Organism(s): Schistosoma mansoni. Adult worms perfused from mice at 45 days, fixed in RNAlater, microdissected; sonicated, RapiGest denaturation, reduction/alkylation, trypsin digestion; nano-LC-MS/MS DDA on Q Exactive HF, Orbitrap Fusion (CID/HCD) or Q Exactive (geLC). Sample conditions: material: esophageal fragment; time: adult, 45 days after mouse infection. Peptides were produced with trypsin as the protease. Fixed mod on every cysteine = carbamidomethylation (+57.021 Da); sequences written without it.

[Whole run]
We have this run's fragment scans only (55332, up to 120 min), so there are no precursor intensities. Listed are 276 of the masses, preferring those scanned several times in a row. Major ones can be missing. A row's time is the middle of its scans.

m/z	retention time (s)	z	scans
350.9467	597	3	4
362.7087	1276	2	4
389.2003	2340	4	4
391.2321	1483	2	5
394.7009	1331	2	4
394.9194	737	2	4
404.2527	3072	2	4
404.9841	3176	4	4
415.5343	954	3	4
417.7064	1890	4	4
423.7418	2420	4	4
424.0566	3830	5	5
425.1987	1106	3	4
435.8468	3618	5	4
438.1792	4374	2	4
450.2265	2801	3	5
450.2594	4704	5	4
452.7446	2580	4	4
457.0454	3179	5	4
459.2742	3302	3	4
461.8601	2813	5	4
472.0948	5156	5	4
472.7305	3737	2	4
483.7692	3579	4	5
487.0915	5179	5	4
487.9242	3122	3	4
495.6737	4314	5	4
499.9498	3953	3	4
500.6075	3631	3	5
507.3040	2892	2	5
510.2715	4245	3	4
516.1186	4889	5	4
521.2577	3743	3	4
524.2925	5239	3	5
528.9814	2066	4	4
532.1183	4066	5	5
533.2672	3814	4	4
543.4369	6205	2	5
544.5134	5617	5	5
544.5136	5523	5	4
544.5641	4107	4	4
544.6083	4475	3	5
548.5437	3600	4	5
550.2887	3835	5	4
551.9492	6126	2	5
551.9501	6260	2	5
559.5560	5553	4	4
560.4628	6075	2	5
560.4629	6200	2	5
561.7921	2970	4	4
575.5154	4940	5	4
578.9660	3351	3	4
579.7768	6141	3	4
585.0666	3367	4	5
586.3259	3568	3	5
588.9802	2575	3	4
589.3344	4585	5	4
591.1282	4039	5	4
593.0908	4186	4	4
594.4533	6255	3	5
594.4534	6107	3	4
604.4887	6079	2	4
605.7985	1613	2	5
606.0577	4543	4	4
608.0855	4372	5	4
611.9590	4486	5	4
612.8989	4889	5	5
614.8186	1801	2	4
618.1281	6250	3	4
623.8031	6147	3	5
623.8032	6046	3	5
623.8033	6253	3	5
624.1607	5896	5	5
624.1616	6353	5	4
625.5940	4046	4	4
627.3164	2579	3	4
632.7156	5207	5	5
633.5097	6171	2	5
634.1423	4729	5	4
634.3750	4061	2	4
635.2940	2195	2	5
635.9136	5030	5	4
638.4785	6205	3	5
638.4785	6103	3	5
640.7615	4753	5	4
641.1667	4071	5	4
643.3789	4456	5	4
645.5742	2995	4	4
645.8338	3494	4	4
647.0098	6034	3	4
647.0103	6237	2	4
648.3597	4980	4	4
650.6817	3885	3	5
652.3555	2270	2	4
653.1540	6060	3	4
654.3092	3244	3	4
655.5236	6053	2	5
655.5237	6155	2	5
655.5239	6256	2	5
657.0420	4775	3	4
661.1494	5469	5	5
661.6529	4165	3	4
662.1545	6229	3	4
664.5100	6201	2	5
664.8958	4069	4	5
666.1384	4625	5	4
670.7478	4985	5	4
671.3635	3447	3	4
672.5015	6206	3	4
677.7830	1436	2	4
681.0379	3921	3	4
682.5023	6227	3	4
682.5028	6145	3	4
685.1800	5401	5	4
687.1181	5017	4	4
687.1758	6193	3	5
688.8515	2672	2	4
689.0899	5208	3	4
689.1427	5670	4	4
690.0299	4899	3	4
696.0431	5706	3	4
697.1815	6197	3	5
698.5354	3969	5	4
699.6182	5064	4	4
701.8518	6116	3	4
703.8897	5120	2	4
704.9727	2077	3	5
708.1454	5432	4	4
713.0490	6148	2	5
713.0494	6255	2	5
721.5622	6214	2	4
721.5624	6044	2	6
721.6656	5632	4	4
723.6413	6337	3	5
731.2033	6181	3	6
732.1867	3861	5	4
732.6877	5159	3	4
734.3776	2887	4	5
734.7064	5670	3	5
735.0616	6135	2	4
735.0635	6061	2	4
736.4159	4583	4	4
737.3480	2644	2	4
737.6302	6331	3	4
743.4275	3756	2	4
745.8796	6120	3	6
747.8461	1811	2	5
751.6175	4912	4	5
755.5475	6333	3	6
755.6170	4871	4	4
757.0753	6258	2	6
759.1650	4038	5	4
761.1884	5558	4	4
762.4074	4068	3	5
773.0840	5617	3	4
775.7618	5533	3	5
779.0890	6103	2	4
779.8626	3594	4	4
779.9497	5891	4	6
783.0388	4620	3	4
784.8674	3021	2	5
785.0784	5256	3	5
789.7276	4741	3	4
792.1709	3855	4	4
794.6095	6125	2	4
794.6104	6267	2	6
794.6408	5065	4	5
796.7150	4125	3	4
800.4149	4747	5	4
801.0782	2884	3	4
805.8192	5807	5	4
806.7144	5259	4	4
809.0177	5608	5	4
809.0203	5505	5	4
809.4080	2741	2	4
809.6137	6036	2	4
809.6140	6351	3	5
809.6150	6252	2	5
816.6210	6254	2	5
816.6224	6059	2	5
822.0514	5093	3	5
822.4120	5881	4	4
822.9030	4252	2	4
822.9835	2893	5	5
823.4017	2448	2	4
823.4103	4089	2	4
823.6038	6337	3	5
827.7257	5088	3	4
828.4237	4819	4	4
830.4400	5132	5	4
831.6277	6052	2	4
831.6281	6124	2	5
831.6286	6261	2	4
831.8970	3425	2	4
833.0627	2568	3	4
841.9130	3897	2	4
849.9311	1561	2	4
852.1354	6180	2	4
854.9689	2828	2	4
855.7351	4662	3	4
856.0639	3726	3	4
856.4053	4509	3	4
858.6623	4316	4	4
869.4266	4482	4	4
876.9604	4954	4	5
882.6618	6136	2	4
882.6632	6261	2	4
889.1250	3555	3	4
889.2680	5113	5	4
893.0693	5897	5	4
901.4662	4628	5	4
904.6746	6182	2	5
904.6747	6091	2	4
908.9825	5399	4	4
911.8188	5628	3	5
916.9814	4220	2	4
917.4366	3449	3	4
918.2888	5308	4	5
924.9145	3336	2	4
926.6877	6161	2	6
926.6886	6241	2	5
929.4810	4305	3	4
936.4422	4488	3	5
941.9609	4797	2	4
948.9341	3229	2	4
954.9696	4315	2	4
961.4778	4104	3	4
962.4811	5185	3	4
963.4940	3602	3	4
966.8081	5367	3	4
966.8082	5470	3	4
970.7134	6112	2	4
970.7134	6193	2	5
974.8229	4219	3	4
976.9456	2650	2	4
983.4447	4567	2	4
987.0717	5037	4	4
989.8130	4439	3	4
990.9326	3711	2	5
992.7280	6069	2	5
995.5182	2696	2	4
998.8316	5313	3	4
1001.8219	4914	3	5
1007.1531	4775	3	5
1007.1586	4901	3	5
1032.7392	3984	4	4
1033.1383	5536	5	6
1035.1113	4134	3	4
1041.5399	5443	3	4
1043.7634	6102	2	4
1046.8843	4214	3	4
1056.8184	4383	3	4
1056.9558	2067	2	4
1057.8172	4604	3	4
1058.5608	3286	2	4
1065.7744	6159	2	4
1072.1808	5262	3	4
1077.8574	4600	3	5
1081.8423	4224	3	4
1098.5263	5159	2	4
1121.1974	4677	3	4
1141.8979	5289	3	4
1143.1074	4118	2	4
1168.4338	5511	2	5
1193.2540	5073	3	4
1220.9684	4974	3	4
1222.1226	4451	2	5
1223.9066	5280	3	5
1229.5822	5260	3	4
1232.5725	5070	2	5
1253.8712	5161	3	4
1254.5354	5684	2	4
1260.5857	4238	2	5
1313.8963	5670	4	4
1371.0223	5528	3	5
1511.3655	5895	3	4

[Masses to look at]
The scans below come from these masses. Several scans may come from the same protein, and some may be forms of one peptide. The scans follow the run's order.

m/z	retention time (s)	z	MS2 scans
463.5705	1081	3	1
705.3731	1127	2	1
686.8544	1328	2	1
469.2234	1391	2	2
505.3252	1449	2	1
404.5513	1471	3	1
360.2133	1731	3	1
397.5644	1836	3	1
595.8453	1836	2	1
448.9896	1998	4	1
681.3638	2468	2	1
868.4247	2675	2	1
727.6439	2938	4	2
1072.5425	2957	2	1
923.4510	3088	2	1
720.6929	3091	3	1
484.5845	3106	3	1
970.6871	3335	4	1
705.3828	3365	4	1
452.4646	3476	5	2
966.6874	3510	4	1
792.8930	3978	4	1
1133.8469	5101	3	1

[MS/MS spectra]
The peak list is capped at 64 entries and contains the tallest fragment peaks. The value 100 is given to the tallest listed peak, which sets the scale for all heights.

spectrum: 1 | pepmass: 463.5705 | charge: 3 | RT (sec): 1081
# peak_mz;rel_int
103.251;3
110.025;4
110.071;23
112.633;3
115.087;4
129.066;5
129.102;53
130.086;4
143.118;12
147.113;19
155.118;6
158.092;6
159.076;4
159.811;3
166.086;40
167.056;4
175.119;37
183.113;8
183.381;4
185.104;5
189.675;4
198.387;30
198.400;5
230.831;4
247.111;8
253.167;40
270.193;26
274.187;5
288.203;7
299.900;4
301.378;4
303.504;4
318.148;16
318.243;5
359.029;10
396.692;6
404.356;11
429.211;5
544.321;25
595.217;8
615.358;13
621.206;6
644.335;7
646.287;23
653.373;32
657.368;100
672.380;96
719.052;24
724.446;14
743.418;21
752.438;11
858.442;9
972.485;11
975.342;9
Ions assigned: 147.113: y1; 544.321: y5; 615.358: y6; 672.380: y7; 743.418: y8; 858.442: y9; 972.485: y10; 247.111: b2; 318.148: b3; 646.287: b6; 129.102: y1-H2O; 130.086: y1-NH3; 183.113: b2-CH4SO
Interpretation: VM[+15.9949]AVNDAGAGRPSK - 0.99

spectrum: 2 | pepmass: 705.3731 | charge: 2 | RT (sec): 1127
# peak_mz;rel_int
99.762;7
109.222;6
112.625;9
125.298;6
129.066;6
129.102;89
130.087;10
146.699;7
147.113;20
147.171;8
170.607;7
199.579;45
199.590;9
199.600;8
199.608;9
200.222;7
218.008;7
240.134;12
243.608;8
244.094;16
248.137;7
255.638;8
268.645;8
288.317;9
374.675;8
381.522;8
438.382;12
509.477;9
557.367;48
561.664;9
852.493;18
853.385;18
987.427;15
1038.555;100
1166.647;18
Ions assigned: 147.113: y1; 557.367: y5; 852.493: y8; 1038.555: y10; 1166.647: y11; 244.094: b2; 853.385: b8; 129.102: y1-H2O; 130.087: y1-NH3
Interpretation: NEKGEASHPLTVK - 0.90

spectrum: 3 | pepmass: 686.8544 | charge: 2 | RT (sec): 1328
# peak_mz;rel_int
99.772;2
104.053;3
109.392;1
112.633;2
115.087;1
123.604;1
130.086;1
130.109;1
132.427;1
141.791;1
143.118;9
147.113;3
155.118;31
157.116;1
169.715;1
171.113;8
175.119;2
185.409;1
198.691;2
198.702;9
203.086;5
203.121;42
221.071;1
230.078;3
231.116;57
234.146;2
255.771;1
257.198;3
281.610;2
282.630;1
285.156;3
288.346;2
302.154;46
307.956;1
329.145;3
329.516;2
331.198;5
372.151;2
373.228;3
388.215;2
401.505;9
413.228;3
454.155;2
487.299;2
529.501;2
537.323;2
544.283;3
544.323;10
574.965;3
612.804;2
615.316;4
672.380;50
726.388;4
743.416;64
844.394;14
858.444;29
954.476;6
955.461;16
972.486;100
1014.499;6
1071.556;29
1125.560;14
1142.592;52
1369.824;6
Against scan 1, this peptide measures about 16.00 Da lighter. Recurring here: scan 1's y1, y5, y7, y8, y9 and y10. Shifted by that mass: that scan's b2 to 231.116, b3 to 302.154.
Ions assigned: 147.113: y1; 234.146: y2; 331.198: y3; 487.299: y4; 544.323: y5; 672.380: y7; 743.416: y8; 858.444: y9; 972.486: y10; 1071.556: y11; 1142.592: y12; 231.116: b2; 302.154: b3; 130.086: y1-NH3; 726.388: y8-NH3; 954.476: y10-H2O; 955.461: y10-NH3; 1125.560: y12-NH3; 203.121: a2; 143.118: int. AV-CO; 171.113: int. AV; 203.086: int. MA; 230.078: int. ND; 285.156: int. AVN; 329.145: int. VND; 104.053: imm. M
Interpretation: VMAVNDAGAGRPSK - 0.99

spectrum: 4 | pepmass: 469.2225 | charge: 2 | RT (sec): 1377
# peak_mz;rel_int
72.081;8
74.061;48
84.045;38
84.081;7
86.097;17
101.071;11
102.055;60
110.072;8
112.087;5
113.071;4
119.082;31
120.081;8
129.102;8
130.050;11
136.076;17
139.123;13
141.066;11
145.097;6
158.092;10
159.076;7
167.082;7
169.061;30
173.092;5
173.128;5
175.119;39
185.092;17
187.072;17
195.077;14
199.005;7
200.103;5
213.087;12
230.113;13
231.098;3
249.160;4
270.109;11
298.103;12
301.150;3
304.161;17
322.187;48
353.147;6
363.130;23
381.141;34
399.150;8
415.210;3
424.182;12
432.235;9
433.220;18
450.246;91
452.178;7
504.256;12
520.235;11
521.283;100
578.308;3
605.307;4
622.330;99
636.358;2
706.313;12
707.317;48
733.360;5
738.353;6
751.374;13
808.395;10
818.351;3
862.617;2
Ions assigned: 175.119: y1; 322.187: y2; 450.246: y3; 521.283: y4; 622.330: y5; 751.374: y6; 808.395: y7; 187.072: b2; 158.092: y1-NH3; 432.235: y3-H2O; 433.220: y3-NH3; 504.256: y4-NH3; 605.307: y5-NH3; 733.360: y6-H2O; 169.061: b2-H2O; 298.103: b3-H2O; 399.150: b4-H2O; 102.055: a1; 159.076: a2; 145.097: int. TA-CO; 173.092: int. TA; 200.103: int. AQ; 213.087: int. ET-H2O; 231.098: int. ET; 301.150: int. TAQ; 74.061: imm. T; 84.045: imm. E-H2O; 101.071: imm. Q; 112.087: imm. R-NH3; 120.081: imm. F
Interpretation: EGETAQFR - 0.99

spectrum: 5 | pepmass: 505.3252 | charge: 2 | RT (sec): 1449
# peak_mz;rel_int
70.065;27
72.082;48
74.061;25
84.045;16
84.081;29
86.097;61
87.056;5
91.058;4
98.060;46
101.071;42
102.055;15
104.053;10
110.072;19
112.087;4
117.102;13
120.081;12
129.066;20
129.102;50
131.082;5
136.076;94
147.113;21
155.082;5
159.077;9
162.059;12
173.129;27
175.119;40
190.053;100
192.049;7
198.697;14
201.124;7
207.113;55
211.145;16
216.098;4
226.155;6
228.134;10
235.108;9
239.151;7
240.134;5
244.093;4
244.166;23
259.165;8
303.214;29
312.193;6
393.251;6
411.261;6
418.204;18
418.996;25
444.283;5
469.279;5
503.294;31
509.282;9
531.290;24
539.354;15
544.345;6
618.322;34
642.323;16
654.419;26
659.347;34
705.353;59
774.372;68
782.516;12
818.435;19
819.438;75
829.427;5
Ions assigned: 147.113: y1; 244.166: y2; 444.283: y4; 654.419: y6; 782.516: y7; 228.134: b2; 129.102: y1-H2O; 226.155: y2-H2O; 539.354: y5-H2O; 70.065: imm. P; 72.082: imm. V; 74.061: imm. T; 84.045: imm. Q-NH3; 84.081: imm. K-NH3; 86.097: imm. L/I; 101.071: imm. Q
Interpretation: VQKPITVPK - 0.65; anything else - 0.35

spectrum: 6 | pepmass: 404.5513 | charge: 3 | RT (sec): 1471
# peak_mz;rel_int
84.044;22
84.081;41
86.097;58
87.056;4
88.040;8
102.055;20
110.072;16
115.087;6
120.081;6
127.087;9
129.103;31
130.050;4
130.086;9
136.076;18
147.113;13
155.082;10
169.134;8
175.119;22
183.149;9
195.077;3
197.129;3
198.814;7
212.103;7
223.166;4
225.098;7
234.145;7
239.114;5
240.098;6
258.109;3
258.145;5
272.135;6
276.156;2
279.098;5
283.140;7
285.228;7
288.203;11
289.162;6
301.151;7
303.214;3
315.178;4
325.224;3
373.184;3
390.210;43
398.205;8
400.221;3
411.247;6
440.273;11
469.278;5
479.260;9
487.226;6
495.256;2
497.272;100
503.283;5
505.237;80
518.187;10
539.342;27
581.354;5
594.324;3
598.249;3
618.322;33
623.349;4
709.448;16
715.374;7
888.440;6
Ions assigned: 175.119: y1; 289.162: y2; 390.210: y3; 505.237: y4; 618.322: y5; 715.374: y6; 301.151: b3; 398.205: b4; 497.272: b5; 594.324: b6; 272.135: y2-NH3; 373.184: y3-NH3; 487.226: y4-H2O; 283.140: b3-H2O; 479.260: b5-H2O; 88.040: a1; 469.278: a5; 169.134: int. PV-CO; 197.129: int. PV; 325.224: int. KPV; 84.081: imm. K-NH3; 86.097: imm. L/I; 87.056: imm. N
Interpretation: DGKPVPLDTNR - 0.99

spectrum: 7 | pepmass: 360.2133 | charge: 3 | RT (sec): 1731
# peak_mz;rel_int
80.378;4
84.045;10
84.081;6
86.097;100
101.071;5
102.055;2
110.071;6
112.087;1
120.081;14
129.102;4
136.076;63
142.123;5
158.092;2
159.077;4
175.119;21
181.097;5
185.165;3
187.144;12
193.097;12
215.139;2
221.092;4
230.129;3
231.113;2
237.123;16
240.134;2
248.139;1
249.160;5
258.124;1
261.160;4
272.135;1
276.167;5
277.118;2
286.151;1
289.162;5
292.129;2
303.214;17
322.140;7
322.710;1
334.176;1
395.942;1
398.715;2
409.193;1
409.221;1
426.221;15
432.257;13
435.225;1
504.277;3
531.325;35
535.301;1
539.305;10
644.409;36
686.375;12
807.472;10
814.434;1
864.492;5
Ions assigned: 175.119: y1; 303.214: y2; 432.257: y3; 531.325: y4; 644.409: y5; 322.710: y5(2+); 807.472: y6; 864.492: y7; 215.139: b2; 435.225: b4; 158.092: y1-NH3; 187.144: a2; 159.077: int. TG; 193.097: int. GY-CO; 221.092: int. GY; 322.140: int. TGY; 334.176: int. GYL; 84.045: imm. E-H2O; 84.081: imm. K-NH3; 86.097: imm. L/I; 102.055: imm. E; 112.087: imm. R-NH3; 136.076: imm. Y
Interpretation: ITGYLVEKR - 0.50; ITGYIVEKR - 0.50
Likely also present: TYQFIHNR (3+, m/z 360.19): 289.162: y2; 426.221: y3; 539.305: y4; 686.375: y5; 814.434: y6

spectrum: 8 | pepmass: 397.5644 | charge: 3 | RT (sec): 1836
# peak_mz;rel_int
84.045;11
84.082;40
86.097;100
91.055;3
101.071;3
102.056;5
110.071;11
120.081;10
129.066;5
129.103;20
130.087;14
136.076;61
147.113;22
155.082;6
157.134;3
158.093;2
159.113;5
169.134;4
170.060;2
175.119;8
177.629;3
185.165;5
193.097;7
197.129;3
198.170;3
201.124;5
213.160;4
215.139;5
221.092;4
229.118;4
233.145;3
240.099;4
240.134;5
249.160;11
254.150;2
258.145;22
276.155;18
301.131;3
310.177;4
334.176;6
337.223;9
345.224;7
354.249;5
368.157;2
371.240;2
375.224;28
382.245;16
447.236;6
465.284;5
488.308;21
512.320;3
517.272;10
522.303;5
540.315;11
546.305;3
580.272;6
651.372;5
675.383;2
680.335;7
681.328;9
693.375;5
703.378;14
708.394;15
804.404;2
Ions assigned: 147.113: y1; 276.155: y2; 375.224: y3; 488.308: y4; 651.372: y5; 708.394: y6; 382.245: b4; 540.315: b6; 703.378: b7; 129.103: y1-H2O; 130.087: y1-NH3; 258.145: y2-H2O; 465.284: b5-H2O; 233.145: b5-H2O(2+); 522.303: b6-H2O; 354.249: a4; 512.320: a6; 675.383: a7; 155.082: int. GP; 169.134: int. PV-CO; 185.165: int. IV-CO; 193.097: int. GY-CO; 197.129: int. PV; 201.124: int. VT; 213.160: int. IV; 221.092: int. GY; 229.118: int. VE; 254.150: int. GPV; 334.176: int. GYI; 84.045: imm. E-H2O; 84.082: imm. K-NH3; 86.097: imm. L/I; 102.056: imm. E; 136.076: imm. Y
Interpretation: KGPVTGYIVEK - 0.99

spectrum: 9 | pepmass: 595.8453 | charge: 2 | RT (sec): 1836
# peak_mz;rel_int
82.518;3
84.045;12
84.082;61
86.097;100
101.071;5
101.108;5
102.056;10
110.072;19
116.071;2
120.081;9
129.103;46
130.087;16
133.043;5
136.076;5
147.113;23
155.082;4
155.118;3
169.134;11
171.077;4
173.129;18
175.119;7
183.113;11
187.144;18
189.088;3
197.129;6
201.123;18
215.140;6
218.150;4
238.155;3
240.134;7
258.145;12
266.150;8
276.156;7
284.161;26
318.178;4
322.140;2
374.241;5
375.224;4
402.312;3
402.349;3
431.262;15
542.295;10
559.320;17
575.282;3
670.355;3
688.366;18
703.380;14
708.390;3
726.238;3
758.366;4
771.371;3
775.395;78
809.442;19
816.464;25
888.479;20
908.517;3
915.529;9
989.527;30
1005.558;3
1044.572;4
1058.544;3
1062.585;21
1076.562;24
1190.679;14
Same neutral mass as scan 8, at another charge and at about the same time. The peaks in common include scan 8's b7, y1, y2, y3 and y6.
Ions assigned: 147.113: y1; 276.156: y2; 375.224: y3; 708.390: y6; 809.442: y7; 908.517: y8; 1005.558: y9; 1062.585: y10; 703.380: b7; 816.464: b8; 915.529: b9; 1044.572: b10; 129.103: y1-H2O; 130.087: y1-NH3; 258.145: y2-H2O; 266.150: b3-NH3; 101.108: a1; 1190.679: precursor; 322.140: int. TGY; 84.045: imm. E-H2O; 84.082: imm. K-NH3; 86.097: imm. L/I; 102.056: imm. E; 136.076: imm. Y
Interpretation: KGPVTGYIVEK - 0.99
Likely also present: ISTLSEQGNLK (2+, m/z 595.33): 201.123: b2; 374.241: y3; 431.262: y4; 559.320: y5; 688.366: y6; 775.395: y7; 888.479: y8; 989.527: y9; 1076.562: y10

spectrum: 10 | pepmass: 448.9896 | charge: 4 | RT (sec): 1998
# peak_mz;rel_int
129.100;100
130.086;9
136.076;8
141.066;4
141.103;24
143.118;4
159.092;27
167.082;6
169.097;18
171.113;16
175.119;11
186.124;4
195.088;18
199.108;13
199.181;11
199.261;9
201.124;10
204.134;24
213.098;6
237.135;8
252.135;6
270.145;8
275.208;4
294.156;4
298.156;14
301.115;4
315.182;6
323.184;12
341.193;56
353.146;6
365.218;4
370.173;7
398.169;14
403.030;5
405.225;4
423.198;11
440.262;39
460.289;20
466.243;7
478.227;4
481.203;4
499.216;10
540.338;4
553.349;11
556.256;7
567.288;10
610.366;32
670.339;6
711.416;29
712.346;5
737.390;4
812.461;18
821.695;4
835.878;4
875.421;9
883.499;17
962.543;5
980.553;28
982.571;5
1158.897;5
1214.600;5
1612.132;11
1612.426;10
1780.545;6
Ions assigned: 204.134: y2; 341.193: y3; 440.262: y4; 553.349: y5; 610.366: y6; 711.416: y7; 812.461: y8; 883.499: y9; 980.553: y10; 199.108: b2; 370.173: b4; 499.216: b5; 130.086: y1-NH3; 186.124: y2-H2O; 323.184: y3-H2O; 962.543: y10-H2O; 353.146: b4-NH3; 481.203: b5-H2O; 171.113: a2; 141.103: int. PA-CO; 169.097: int. PA; 195.088: int. HG; 237.135: int. VH; 252.135: int. PAT-H2O; 270.145: int. PAT; 294.156: int. VHG; 301.115: int. NGE; 315.182: int. WK; 398.169: int. PNGE; 712.346: int. PNGEWK; 159.092: imm. W
Interpretation: TPNGEWKPATTGLVHGK - 0.99

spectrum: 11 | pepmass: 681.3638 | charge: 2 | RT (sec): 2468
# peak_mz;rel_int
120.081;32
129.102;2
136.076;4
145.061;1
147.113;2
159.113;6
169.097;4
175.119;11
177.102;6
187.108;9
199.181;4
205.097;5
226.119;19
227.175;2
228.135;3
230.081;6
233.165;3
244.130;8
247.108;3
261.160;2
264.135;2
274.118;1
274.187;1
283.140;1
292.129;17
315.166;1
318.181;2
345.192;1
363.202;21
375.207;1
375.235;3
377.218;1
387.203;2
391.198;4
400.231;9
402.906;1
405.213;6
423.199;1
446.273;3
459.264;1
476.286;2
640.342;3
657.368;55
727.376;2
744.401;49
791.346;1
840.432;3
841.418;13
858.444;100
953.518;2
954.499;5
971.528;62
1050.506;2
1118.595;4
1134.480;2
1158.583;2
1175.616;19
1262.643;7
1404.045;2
Ions assigned: 175.119: y1; 274.187: y2; 375.235: y3; 446.273: y4; 657.368: y6; 744.401: y7; 858.444: y8; 971.528: y9; 1118.595: y10; 1175.616: y11; 1262.643: y12; 187.108: b2; 244.130: b3; 391.198: b4; 640.342: y6-NH3; 727.376: y7-NH3; 840.432: y8-H2O; 841.418: y8-NH3; 953.518: y9-H2O; 954.499: y9-NH3; 1158.583: y11-NH3; 169.097: b2-H2O; 226.119: b3-H2O; 159.113: a2; 363.202: a4; 145.061: int. SG; 177.102: int. GF-CO; 205.097: int. GF; 228.135: int. LN; 233.165: int. FL-CO; 261.160: int. FL; 274.118: int. SGF-H2O; 283.140: int. PNA; 292.129: int. SGF; 315.166: int. LNS; 318.181: int. GFL; 405.213: int. SGFL; 120.081: imm. F
Interpretation: VSGFLNSPNATVR - 0.99

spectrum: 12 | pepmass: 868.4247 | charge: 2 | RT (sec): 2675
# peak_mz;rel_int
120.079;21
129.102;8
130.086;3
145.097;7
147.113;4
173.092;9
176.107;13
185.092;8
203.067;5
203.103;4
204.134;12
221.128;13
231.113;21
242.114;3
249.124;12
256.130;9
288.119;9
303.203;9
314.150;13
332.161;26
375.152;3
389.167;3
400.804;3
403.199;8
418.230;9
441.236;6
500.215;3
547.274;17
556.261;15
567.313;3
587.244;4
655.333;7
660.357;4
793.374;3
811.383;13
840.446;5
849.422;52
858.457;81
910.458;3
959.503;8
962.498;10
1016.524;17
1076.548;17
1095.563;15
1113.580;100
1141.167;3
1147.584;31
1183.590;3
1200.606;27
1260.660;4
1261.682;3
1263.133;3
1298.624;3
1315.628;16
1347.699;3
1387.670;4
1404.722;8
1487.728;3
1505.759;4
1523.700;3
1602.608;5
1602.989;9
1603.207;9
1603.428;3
Ions assigned: 147.113: y1; 204.134: y2; 303.203: y3; 418.230: y4; 547.274: y5; 660.357: y6; 858.457: y8; 959.503: y9; 1016.524: y10; 1113.580: y11; 1200.606: y12; 1315.628: y13; 1487.728: y15; 249.124: b2; 129.102: y1-H2O; 130.086: y1-NH3; 840.446: y8-H2O; 1095.563: y11-H2O; 1183.590: y12-NH3; 1298.624: y13-NH3; 231.113: b2-H2O; 332.161: b3-H2O; 403.199: b4-H2O; 221.128: a2; 145.097: int. TA-CO; 173.092: int. TA; 185.092: int. SP; 203.067: int. DS; 203.103: int. TT; 242.114: int. SPG; 256.130: int. PGT; 288.119: int. TAD; 375.152: int. TADS; 389.167: int. TTAD; 441.236: int. PTIE; 556.261: int. PTIED; 567.313: int. PGTPTI; 655.333: int. PTIEDV; 120.079: imm. F
Interpretation: FTTADSPGTPTIEDVGK - 0.99

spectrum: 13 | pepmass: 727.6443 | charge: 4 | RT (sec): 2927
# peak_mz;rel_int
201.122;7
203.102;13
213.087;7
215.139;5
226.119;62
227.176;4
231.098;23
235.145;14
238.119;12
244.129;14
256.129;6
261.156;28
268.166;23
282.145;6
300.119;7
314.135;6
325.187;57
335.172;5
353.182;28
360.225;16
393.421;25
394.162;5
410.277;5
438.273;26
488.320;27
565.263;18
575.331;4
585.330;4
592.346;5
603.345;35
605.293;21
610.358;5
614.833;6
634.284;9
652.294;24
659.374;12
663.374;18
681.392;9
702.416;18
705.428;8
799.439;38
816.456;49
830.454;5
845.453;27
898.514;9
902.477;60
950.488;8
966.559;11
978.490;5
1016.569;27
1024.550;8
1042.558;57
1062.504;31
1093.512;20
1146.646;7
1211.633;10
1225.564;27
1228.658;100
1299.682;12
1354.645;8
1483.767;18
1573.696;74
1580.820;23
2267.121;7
Ions assigned: 261.156: y2; 360.225: y3; 488.320: y4; 603.345: y5; 702.416: y6; 816.456: y7; 1016.569: y9; 1228.658: y11; 614.833: y11(2+); 1299.682: y12; 1483.767: y14; 1580.820: y15; 610.358: b6; 966.559: b9; 244.129: y2-NH3; 585.330: y5-H2O; 799.439: y7-NH3; 1211.633: y11-NH3; 268.166: b3-H2O; 592.346: b6-H2O; 705.428: b7-H2O; 1146.646: b11-H2O; 238.119: int. PSA-H2O; 256.129: int. PSA; 282.145: int. PPS; 300.119: int. PDS; 314.135: int. DPT; 325.187: int. PQV; 353.182: int. PPSA; 438.273: int. LPQV; 565.263: int. PPSAPD; 681.392: int. PQVIKD
Interpretation: ATLPQVIKDPTYPPSAPDSINVDKVNK - 0.99
Likely also present: TEYCGPMIESLR (2+, m/z 728.33): 231.098: b2; 394.162: b3; 845.453: y7; 902.477: y8; 1062.504: y9; 1225.564: y10

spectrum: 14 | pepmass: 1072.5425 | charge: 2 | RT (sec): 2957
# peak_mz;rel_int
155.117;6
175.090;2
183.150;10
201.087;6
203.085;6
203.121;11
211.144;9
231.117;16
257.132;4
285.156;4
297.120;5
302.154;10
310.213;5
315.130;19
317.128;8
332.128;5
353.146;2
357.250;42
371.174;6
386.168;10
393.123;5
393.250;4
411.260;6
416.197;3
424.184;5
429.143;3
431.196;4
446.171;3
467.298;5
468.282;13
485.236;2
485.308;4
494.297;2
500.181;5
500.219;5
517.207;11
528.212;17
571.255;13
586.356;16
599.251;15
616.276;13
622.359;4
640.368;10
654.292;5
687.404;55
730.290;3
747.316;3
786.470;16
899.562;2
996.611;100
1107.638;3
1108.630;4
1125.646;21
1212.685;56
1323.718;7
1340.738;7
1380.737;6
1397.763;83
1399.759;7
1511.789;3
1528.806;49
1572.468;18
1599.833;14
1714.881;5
Ions assigned: 357.250: y3; 485.308: y4; 586.356: y5; 687.404: y6; 786.470: y7; 899.562: y8; 996.611: y9; 1125.646: y10; 1212.685: y11; 1340.738: y12; 1397.763: y13; 1528.806: y14; 1599.833: y15; 231.117: b2; 302.154: b3; 431.196: b4; 616.276: b6; 747.316: b7; 467.298: y4-H2O; 468.282: y4-NH3; 1107.638: y10-H2O; 1108.630: y10-NH3; 1323.718: y12-NH3; 1380.737: y13-NH3; 1511.789: y14-NH3; 528.212: b5-NH3; 599.251: b6-NH3; 730.290: b7-NH3; 203.121: a2; 175.090: int. MA-CO; 183.150: int. PL-CO; 201.087: int. AE; 203.085: int. MA; 211.144: int. PL; 297.120: int. AEN-H2O; 310.213: int. PLV; 315.130: int. AEN; 317.128: int. NAM; 332.128: int. MAE; 386.168: int. AENA; 411.260: int. PLVT; 446.171: int. MAEN; 640.368: int. PLVTTQ
Interpretation: VMAENAMGQSEPLVTTQPIK - 0.99

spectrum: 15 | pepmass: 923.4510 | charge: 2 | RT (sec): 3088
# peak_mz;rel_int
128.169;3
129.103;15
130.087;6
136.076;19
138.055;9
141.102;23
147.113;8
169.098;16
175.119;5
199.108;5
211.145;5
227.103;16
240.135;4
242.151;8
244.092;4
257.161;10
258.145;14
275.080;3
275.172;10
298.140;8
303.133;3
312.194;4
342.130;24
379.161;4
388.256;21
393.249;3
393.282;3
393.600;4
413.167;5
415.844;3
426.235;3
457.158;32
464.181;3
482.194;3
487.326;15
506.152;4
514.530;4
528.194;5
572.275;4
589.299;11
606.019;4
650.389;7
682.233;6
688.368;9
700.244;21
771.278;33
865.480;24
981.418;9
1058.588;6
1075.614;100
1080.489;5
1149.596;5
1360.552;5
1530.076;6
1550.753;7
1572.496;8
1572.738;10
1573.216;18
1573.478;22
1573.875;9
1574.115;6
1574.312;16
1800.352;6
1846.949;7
Ions assigned: 147.113: y1; 275.172: y2; 388.256: y3; 487.326: y4; 650.389: y5; 865.480: y7; 1075.614: y9; 169.098: b2; 298.140: b3; 413.167: b4; 528.194: b5; 771.278: b8; 981.418: b10; 129.103: y1-H2O; 130.087: y1-NH3; 257.161: y2-H2O; 258.145: y2-NH3; 1058.588: y9-NH3; 141.102: a2; 199.108: int. PE-CO; 211.145: int. PI; 227.103: int. PE; 242.151: int. LQ; 244.092: int. GGE; 312.194: int. PIT; 342.130: int. PED; 379.161: int. TNY; 426.235: int. PITN; 457.158: int. PEDD; 589.299: int. PITNY; 688.368: int. PITNYV; 136.076: imm. Y
Interpretation: APEDDGGEPITNYVLQK - 0.99

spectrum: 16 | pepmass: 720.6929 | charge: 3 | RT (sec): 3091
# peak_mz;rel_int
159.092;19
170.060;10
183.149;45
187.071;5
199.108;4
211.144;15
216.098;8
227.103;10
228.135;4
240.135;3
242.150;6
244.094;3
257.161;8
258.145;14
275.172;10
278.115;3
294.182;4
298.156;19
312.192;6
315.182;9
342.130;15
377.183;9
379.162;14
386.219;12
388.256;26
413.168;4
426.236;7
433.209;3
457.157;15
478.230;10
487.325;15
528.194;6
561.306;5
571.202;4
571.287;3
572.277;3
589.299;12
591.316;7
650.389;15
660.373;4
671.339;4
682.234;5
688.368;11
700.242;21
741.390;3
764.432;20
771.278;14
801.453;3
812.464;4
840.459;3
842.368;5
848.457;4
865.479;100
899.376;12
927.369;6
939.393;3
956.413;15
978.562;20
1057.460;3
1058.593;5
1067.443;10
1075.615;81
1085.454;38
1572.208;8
Relative to scan 15, the neutral mass is about 314.17 Da heavier. Shared peaks include that scan's y2, y3, y4, y5, y7 and y9. Shifted by that mass: scan 15's b5 to 842.368 (b7 here), b8 to 1085.454 (b10 here).
Ions assigned: 275.172: y2; 388.256: y3; 487.325: y4; 650.389: y5; 764.432: y6; 865.479: y7; 978.562: y8; 1075.615: y9; 315.182: b2; 386.219: b3; 842.368: b7; 956.413: b9; 1085.454: b10; 257.161: y2-H2O; 258.145: y2-NH3; 848.457: y7-NH3; 1058.593: y9-NH3; 298.156: b2-NH3; 939.393: b9-NH3; 1067.443: b10-H2O; 1057.460: a10; 183.149: int. PI-CO; 187.071: int. GE; 199.108: int. PE-CO; 211.144: int. PI; 216.098: int. TN; 227.103: int. PE; 242.150: int. LQ; 244.094: int. GGE; 278.115: int. NY; 294.182: int. PIT-H2O; 312.192: int. PIT; 342.130: int. PED; 377.183: int. NYV; 379.162: int. TNY; 413.168: int. APED; 426.236: int. KAPE; 457.157: int. PEDD; 478.230: int. TNYV; 571.202: int. PEDDGG; 589.299: int. PITNY; 688.368: int. PITNYV; 159.092: imm. W
Interpretation: WKAPEDDGGEPITNYVLQK - 0.99

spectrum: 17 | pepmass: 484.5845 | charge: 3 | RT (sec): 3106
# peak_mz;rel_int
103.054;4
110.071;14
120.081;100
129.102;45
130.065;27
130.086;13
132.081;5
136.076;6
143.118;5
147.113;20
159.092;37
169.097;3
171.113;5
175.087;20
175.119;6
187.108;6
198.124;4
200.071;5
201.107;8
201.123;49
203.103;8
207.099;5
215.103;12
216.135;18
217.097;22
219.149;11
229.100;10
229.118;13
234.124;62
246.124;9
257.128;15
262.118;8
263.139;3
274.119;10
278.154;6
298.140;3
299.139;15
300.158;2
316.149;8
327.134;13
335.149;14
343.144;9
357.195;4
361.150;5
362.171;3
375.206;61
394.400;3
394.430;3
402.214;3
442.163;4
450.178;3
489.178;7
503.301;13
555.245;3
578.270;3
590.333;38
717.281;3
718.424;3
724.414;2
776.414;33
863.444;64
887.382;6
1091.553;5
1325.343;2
Ions assigned: 147.113: y1; 278.154: y2; 375.206: y3; 503.301: y4; 590.333: y5; 776.414: y6; 863.444: y7; 1091.553: y9; 262.118: b2; 129.102: y1-H2O; 130.086: y1-NH3; 357.195: y3-H2O; 234.124: a2; 187.108: int. VD-CO; 198.124: int. SK-H2O; 201.107: int. PM-CO; 201.123: int. LS; 215.103: int. VD; 216.135: int. SK; 229.100: int. PM; 229.118: int. DL; 246.124: int. SW-CO; 274.119: int. SW; 298.140: int. DLS-H2O; 316.149: int. DLS; 361.150: int. SWS; 362.171: int. FVD; 402.214: int. WSK; 120.081: imm. F; 159.092: imm. W
Interpretation: NFVDLSWSKPMK - 0.99

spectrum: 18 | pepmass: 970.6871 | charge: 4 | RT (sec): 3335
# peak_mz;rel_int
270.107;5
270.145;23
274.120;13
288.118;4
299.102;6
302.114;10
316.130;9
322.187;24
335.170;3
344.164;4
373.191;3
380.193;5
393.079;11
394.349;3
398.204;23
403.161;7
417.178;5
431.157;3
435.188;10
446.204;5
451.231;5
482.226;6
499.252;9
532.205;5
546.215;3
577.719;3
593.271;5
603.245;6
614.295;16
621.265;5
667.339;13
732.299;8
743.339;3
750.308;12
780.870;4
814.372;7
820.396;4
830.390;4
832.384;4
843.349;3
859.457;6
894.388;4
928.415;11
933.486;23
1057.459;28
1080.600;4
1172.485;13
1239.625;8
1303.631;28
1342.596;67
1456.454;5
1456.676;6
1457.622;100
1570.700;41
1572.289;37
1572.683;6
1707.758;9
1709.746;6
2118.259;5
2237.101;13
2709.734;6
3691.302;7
Ions assigned: 322.187: y2; 451.231: y3; 614.295: y4; 743.339: y5; 814.372: y6; 928.415: y7; 1057.459: y8; 1172.485: y9; 1342.596: y11; 1457.622: y12; 1570.700: y13; 1707.758: y14; 435.188: b4; 621.265: b5; 750.308: b6; 417.178: b4-H2O; 732.299: b6-H2O; 593.271: a5; 270.107: int. PDG; 270.145: int. PAT; 274.120: int. DW-CO; 288.118: int. ATD; 302.114: int. DW; 316.130: int. WE; 344.164: int. PVM[+15.9949]; 398.204: int. PDGK; 403.161: int. TDW; 431.157: int. DWE; 482.226: int. PATPD; 532.205: int. TDWE
Interpretation: FATDWEPATPDGKPVM[+15.9949]NNNAHIDGLDENAEYEFR - 0.90

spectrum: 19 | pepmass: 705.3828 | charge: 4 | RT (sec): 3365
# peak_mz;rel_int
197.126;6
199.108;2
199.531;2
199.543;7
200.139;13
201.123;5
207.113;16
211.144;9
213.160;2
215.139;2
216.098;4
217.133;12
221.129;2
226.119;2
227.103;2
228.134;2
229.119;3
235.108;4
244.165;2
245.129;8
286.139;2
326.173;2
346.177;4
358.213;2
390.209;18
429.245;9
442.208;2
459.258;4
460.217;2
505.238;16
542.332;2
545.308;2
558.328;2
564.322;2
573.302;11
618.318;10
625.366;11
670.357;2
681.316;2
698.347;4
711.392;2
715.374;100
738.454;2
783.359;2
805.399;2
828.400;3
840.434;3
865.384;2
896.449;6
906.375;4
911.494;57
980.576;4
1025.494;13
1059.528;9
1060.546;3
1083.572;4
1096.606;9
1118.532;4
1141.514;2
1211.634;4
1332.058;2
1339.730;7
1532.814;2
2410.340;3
Relative to scan 6, the neutral mass is about 1606.87 Da heavier. Shared peaks include that scan's y3, y4, y5 and y6.
Ions assigned: 390.209: y3; 505.238: y4; 618.318: y5; 715.374: y6; 911.494: y8; 1096.606: y10; 1211.634: y11; 1339.730: y12; 211.144: b2; 358.213: b3; 459.258: b4; 573.302: b6; 670.357: b7; 896.449: b9; 1025.494: b10; 698.347: y6-NH3; 545.308: a6; 199.108: int. PE-CO; 201.123: int. EV-CO; 216.098: int. TN; 217.133: int. PF-CO; 227.103: int. PE; 229.119: int. EV; 245.129: int. PF; 326.173: int. PLD; 346.177: int. PFT; 429.245: int. KDGK; 460.217: int. PFTGG
Interpretation: IPFTGGPPEEVELIKDGKPVPLDTNR - 0.99

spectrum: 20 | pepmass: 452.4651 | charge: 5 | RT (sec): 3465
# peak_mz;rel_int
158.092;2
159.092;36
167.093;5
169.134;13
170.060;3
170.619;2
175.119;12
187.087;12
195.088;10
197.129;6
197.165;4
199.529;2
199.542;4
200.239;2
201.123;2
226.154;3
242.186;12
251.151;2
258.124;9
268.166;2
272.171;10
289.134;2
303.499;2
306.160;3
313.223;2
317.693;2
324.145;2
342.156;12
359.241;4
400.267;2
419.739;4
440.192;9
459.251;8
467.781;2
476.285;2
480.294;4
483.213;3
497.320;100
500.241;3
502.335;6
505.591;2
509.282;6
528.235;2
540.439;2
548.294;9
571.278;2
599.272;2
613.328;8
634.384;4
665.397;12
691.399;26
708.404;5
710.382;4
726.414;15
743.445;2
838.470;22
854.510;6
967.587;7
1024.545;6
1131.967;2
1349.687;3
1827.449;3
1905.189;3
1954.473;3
Ions assigned: 175.119: y1; 272.171: y2; 400.267: y3; 497.320: y4; 634.384: y5; 317.693: y5(2+); 691.399: y6; 838.470: y7; 419.739: y7(2+); 1024.545: y8; 548.294: y9(2+); 242.186: b2; 313.223: b3; 613.328: b6; 726.414: b7; 854.510: b8; 967.587: b9; 158.092: y1-NH3; 480.294: b5-H2O; 708.404: b7-H2O; 167.093: int. GH-CO; 169.134: int. PV-CO; 195.088: int. GH; 197.129: int. PV; 226.154: int. PK; 258.124: int. AW; 268.166: int. PVA; 342.156: int. FGH; 528.235: int. WFGH; 159.092: imm. W
Interpretation: LKAGQDLKLPVAWFGHPKPR - 0.99

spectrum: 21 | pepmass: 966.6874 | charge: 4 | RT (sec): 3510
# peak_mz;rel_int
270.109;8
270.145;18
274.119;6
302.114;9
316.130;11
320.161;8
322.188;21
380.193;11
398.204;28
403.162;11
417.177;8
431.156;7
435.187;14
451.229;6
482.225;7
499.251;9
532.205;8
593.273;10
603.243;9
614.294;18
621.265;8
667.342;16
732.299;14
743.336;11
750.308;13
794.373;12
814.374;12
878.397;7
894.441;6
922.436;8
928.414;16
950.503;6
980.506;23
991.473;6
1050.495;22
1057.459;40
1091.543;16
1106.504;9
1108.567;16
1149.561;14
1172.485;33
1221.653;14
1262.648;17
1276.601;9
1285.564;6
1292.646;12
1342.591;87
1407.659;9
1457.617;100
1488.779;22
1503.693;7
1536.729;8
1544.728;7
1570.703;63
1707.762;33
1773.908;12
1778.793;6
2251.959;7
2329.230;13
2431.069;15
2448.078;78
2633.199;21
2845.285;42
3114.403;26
Relative to scan 18, the neutral mass is about 16.00 Da lighter. Recurring here: scan 18's y6, y7, y8, y9, y11, y12, y13 and y14.
Ions assigned: 322.188: y2; 451.229: y3; 614.294: y4; 743.336: y5; 814.374: y6; 928.414: y7; 1057.459: y8; 1172.485: y9; 1285.564: y10; 1342.591: y11; 1457.617: y12; 1570.703: y13; 1707.762: y14; 1778.793: y15; 2251.959: y19; 2448.078: y21; 2633.199: y23; 2845.285: y25; 3114.403: y28; 320.161: b3; 435.187: b4; 621.265: b5; 750.308: b6; 2431.069: y21-NH3; 417.177: b4-H2O; 732.299: b6-H2O; 593.273: a5; 270.109: int. PDG; 270.145: int. PAT; 274.119: int. DW-CO; 302.114: int. DW; 316.130: int. WE; 398.204: int. PDGK; 403.162: int. TDW; 431.156: int. DWE; 482.225: int. PATPD; 532.205: int. TDWE
Interpretation: FATDWEPATPDGKPVMNNNAHIDGLDENAEYEFR - 0.99
Likely also present: AGQVESNHVQVLCNPSASVITHSNLLQGSEGYNLIK (4+, m/z 966.74): 922.436: b9; 980.506: y9; 1050.495: b10; 1108.567: y10; 1149.561: b11; 1221.653: y11; 1262.648: b12; 1536.729: b14; 1773.908: y16

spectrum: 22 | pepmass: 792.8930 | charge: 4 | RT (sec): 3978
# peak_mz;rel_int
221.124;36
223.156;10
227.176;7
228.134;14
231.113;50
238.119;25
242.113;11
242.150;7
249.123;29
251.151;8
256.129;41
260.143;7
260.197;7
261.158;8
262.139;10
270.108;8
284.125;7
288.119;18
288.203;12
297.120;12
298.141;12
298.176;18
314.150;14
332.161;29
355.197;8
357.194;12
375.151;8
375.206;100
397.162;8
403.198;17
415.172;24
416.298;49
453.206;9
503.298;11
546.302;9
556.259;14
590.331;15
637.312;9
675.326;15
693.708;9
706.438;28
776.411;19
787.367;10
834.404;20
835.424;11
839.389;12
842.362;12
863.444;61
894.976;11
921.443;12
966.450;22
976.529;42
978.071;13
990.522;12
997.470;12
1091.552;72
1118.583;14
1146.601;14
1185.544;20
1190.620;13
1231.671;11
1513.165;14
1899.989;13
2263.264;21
Compared with scan 17, this peptide measures about 1716.81 Da heavier. Shared peaks include scan 17's y3, y4, y5, y6, y7 and y9.
Ions assigned: 375.206: y3; 503.298: y4; 590.331: y5; 776.411: y6; 863.444: y7; 976.529: y8; 1091.552: y9; 1190.620: y10; 249.123: b2; 260.143: y2-H2O; 357.194: y3-H2O; 231.113: b2-H2O; 332.161: b3-H2O; 403.198: b4-H2O; 238.119: int. PGT-H2O; 242.113: int. SPG; 256.129: int. PGT; 270.108: int. TAD-H2O; 288.119: int. TAD; 375.151: int. TADS; 556.259: int. PTIED
Interpretation: FTTADSPGTPTIEDVGKNFVDLSWSKPMK - 0.90

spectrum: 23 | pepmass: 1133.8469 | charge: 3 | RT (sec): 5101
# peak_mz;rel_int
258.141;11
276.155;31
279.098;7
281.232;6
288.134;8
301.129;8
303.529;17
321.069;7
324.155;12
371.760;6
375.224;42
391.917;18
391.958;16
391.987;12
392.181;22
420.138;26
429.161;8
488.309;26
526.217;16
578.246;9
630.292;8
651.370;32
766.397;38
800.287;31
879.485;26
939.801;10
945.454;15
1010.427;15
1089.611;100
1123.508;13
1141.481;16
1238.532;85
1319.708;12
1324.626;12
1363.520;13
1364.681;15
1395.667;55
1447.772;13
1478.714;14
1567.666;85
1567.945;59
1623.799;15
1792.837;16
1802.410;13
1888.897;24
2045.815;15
Ions assigned: 276.155: y2; 375.224: y3; 488.309: y4; 651.370: y5; 766.397: y6; 879.485: y7; 1089.611: y9; 1478.714: y13; 1888.897: y17; 392.181: b3; 578.246: b5; 258.141: y2-H2O; 324.155: int. PPE; 420.138: int. CCV; 429.161: int. PESD; 526.217: int. PPESD
Interpretation: DIYADCCVLTWNPPESDGGCPIIDYIVEK - 0.90

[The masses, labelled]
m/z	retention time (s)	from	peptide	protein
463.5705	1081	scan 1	VM[+15.9949]AVNDAGAGRPSK	non-specific serine/threonine protein kinase (A0A5K4ELN3)
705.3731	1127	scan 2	NEKGEASHPLTVK	non-specific serine/threonine protein kinase (A0A5K4ELN3)
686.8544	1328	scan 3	VMAVNDAGAGRPSK	non-specific serine/threonine protein kinase (A0A5K4ELN3)
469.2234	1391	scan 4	EGETAQFR	non-specific serine/threonine protein kinase (A0A5K4ELN3)
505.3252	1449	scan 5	VQKPITVPK (uncertain)	non-specific serine/threonine protein kinase (A0A5K4ELN3), if the peptide is right
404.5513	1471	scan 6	DGKPVPLDTNR	non-specific serine/threonine protein kinase (A0A5K4ELN3)
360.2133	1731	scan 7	ITGYLVEKR (I or L uncertain)	non-specific serine/threonine protein kinase (A0A5K4ELN3)
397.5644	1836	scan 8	KGPVTGYIVEK	non-specific serine/threonine protein kinase (A0A5K4ELN3)
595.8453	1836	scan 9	KGPVTGYIVEK	non-specific serine/threonine protein kinase (A0A5K4ELN3)
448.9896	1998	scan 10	TPNGEWKPATTGLVHGK	non-specific serine/threonine protein kinase (A0A5K4ELN3)
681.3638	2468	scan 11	VSGFLNSPNATVR	non-specific serine/threonine protein kinase (A0A5K4ELN3)
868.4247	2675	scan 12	FTTADSPGTPTIEDVGK	non-specific serine/threonine protein kinase (A0A5K4ELN3)
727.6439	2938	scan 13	ATLPQVIKDPTYPPSAPDSINVDKVNK	non-specific serine/threonine protein kinase (A0A5K4ELN3)
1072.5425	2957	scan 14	VMAENAMGQSEPLVTTQPIK	non-specific serine/threonine protein kinase (A0A5K4ELN3)
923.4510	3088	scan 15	APEDDGGEPITNYVLQK	non-specific serine/threonine protein kinase (A0A5K4ELN3)
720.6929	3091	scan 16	WKAPEDDGGEPITNYVLQK	non-specific serine/threonine protein kinase (A0A5K4ELN3)
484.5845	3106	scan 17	NFVDLSWSKPMK	non-specific serine/threonine protein kinase (A0A5K4ELN3)
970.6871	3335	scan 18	FATDWEPATPDGKPVM[+15.9949]NNNAHIDGLDENAEYEFR	non-specific serine/threonine protein kinase (A0A5K4ELN3)
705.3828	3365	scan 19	IPFTGGPPEEVELIKDGKPVPLDTNR	non-specific serine/threonine protein kinase (A0A5K4ELN3)
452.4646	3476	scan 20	LKAGQDLKLPVAWFGHPKPR	non-specific serine/threonine protein kinase (A0A5K4ELN3)
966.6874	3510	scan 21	FATDWEPATPDGKPVMNNNAHIDGLDENAEYEFR	non-specific serine/threonine protein kinase (A0A5K4ELN3)
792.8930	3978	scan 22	FTTADSPGTPTIEDVGKNFVDLSWSKPMK	non-specific serine/threonine protein kinase (A0A5K4ELN3)
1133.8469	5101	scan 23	DIYADCCVLTWNPPESDGGCPIIDYIVEK	non-specific serine/threonine protein kinase (A0A5K4ELN3)

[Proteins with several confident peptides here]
- Scans 1, 2, 3, 4, 6, 7, 8, 9, 10, 11, 12, 13, 14, 15, 16, 17, 18, 19, 20, 21, 22 and 23: 19 peptides of non-specific serine/threonine protein kinase (A0A5K4ELN3). These scans cover residues 2563-2591, 2597-2605, 2608-2641, 2679-2707, 2809-2825, 2842-2882, 2931-2938, 2990-3009, 3112-3130, 3141-3153, 3165-3184, 3217-3227, 3312-3337 and 3368-3380 of its 6393 residues. Scan 5 may belong here too.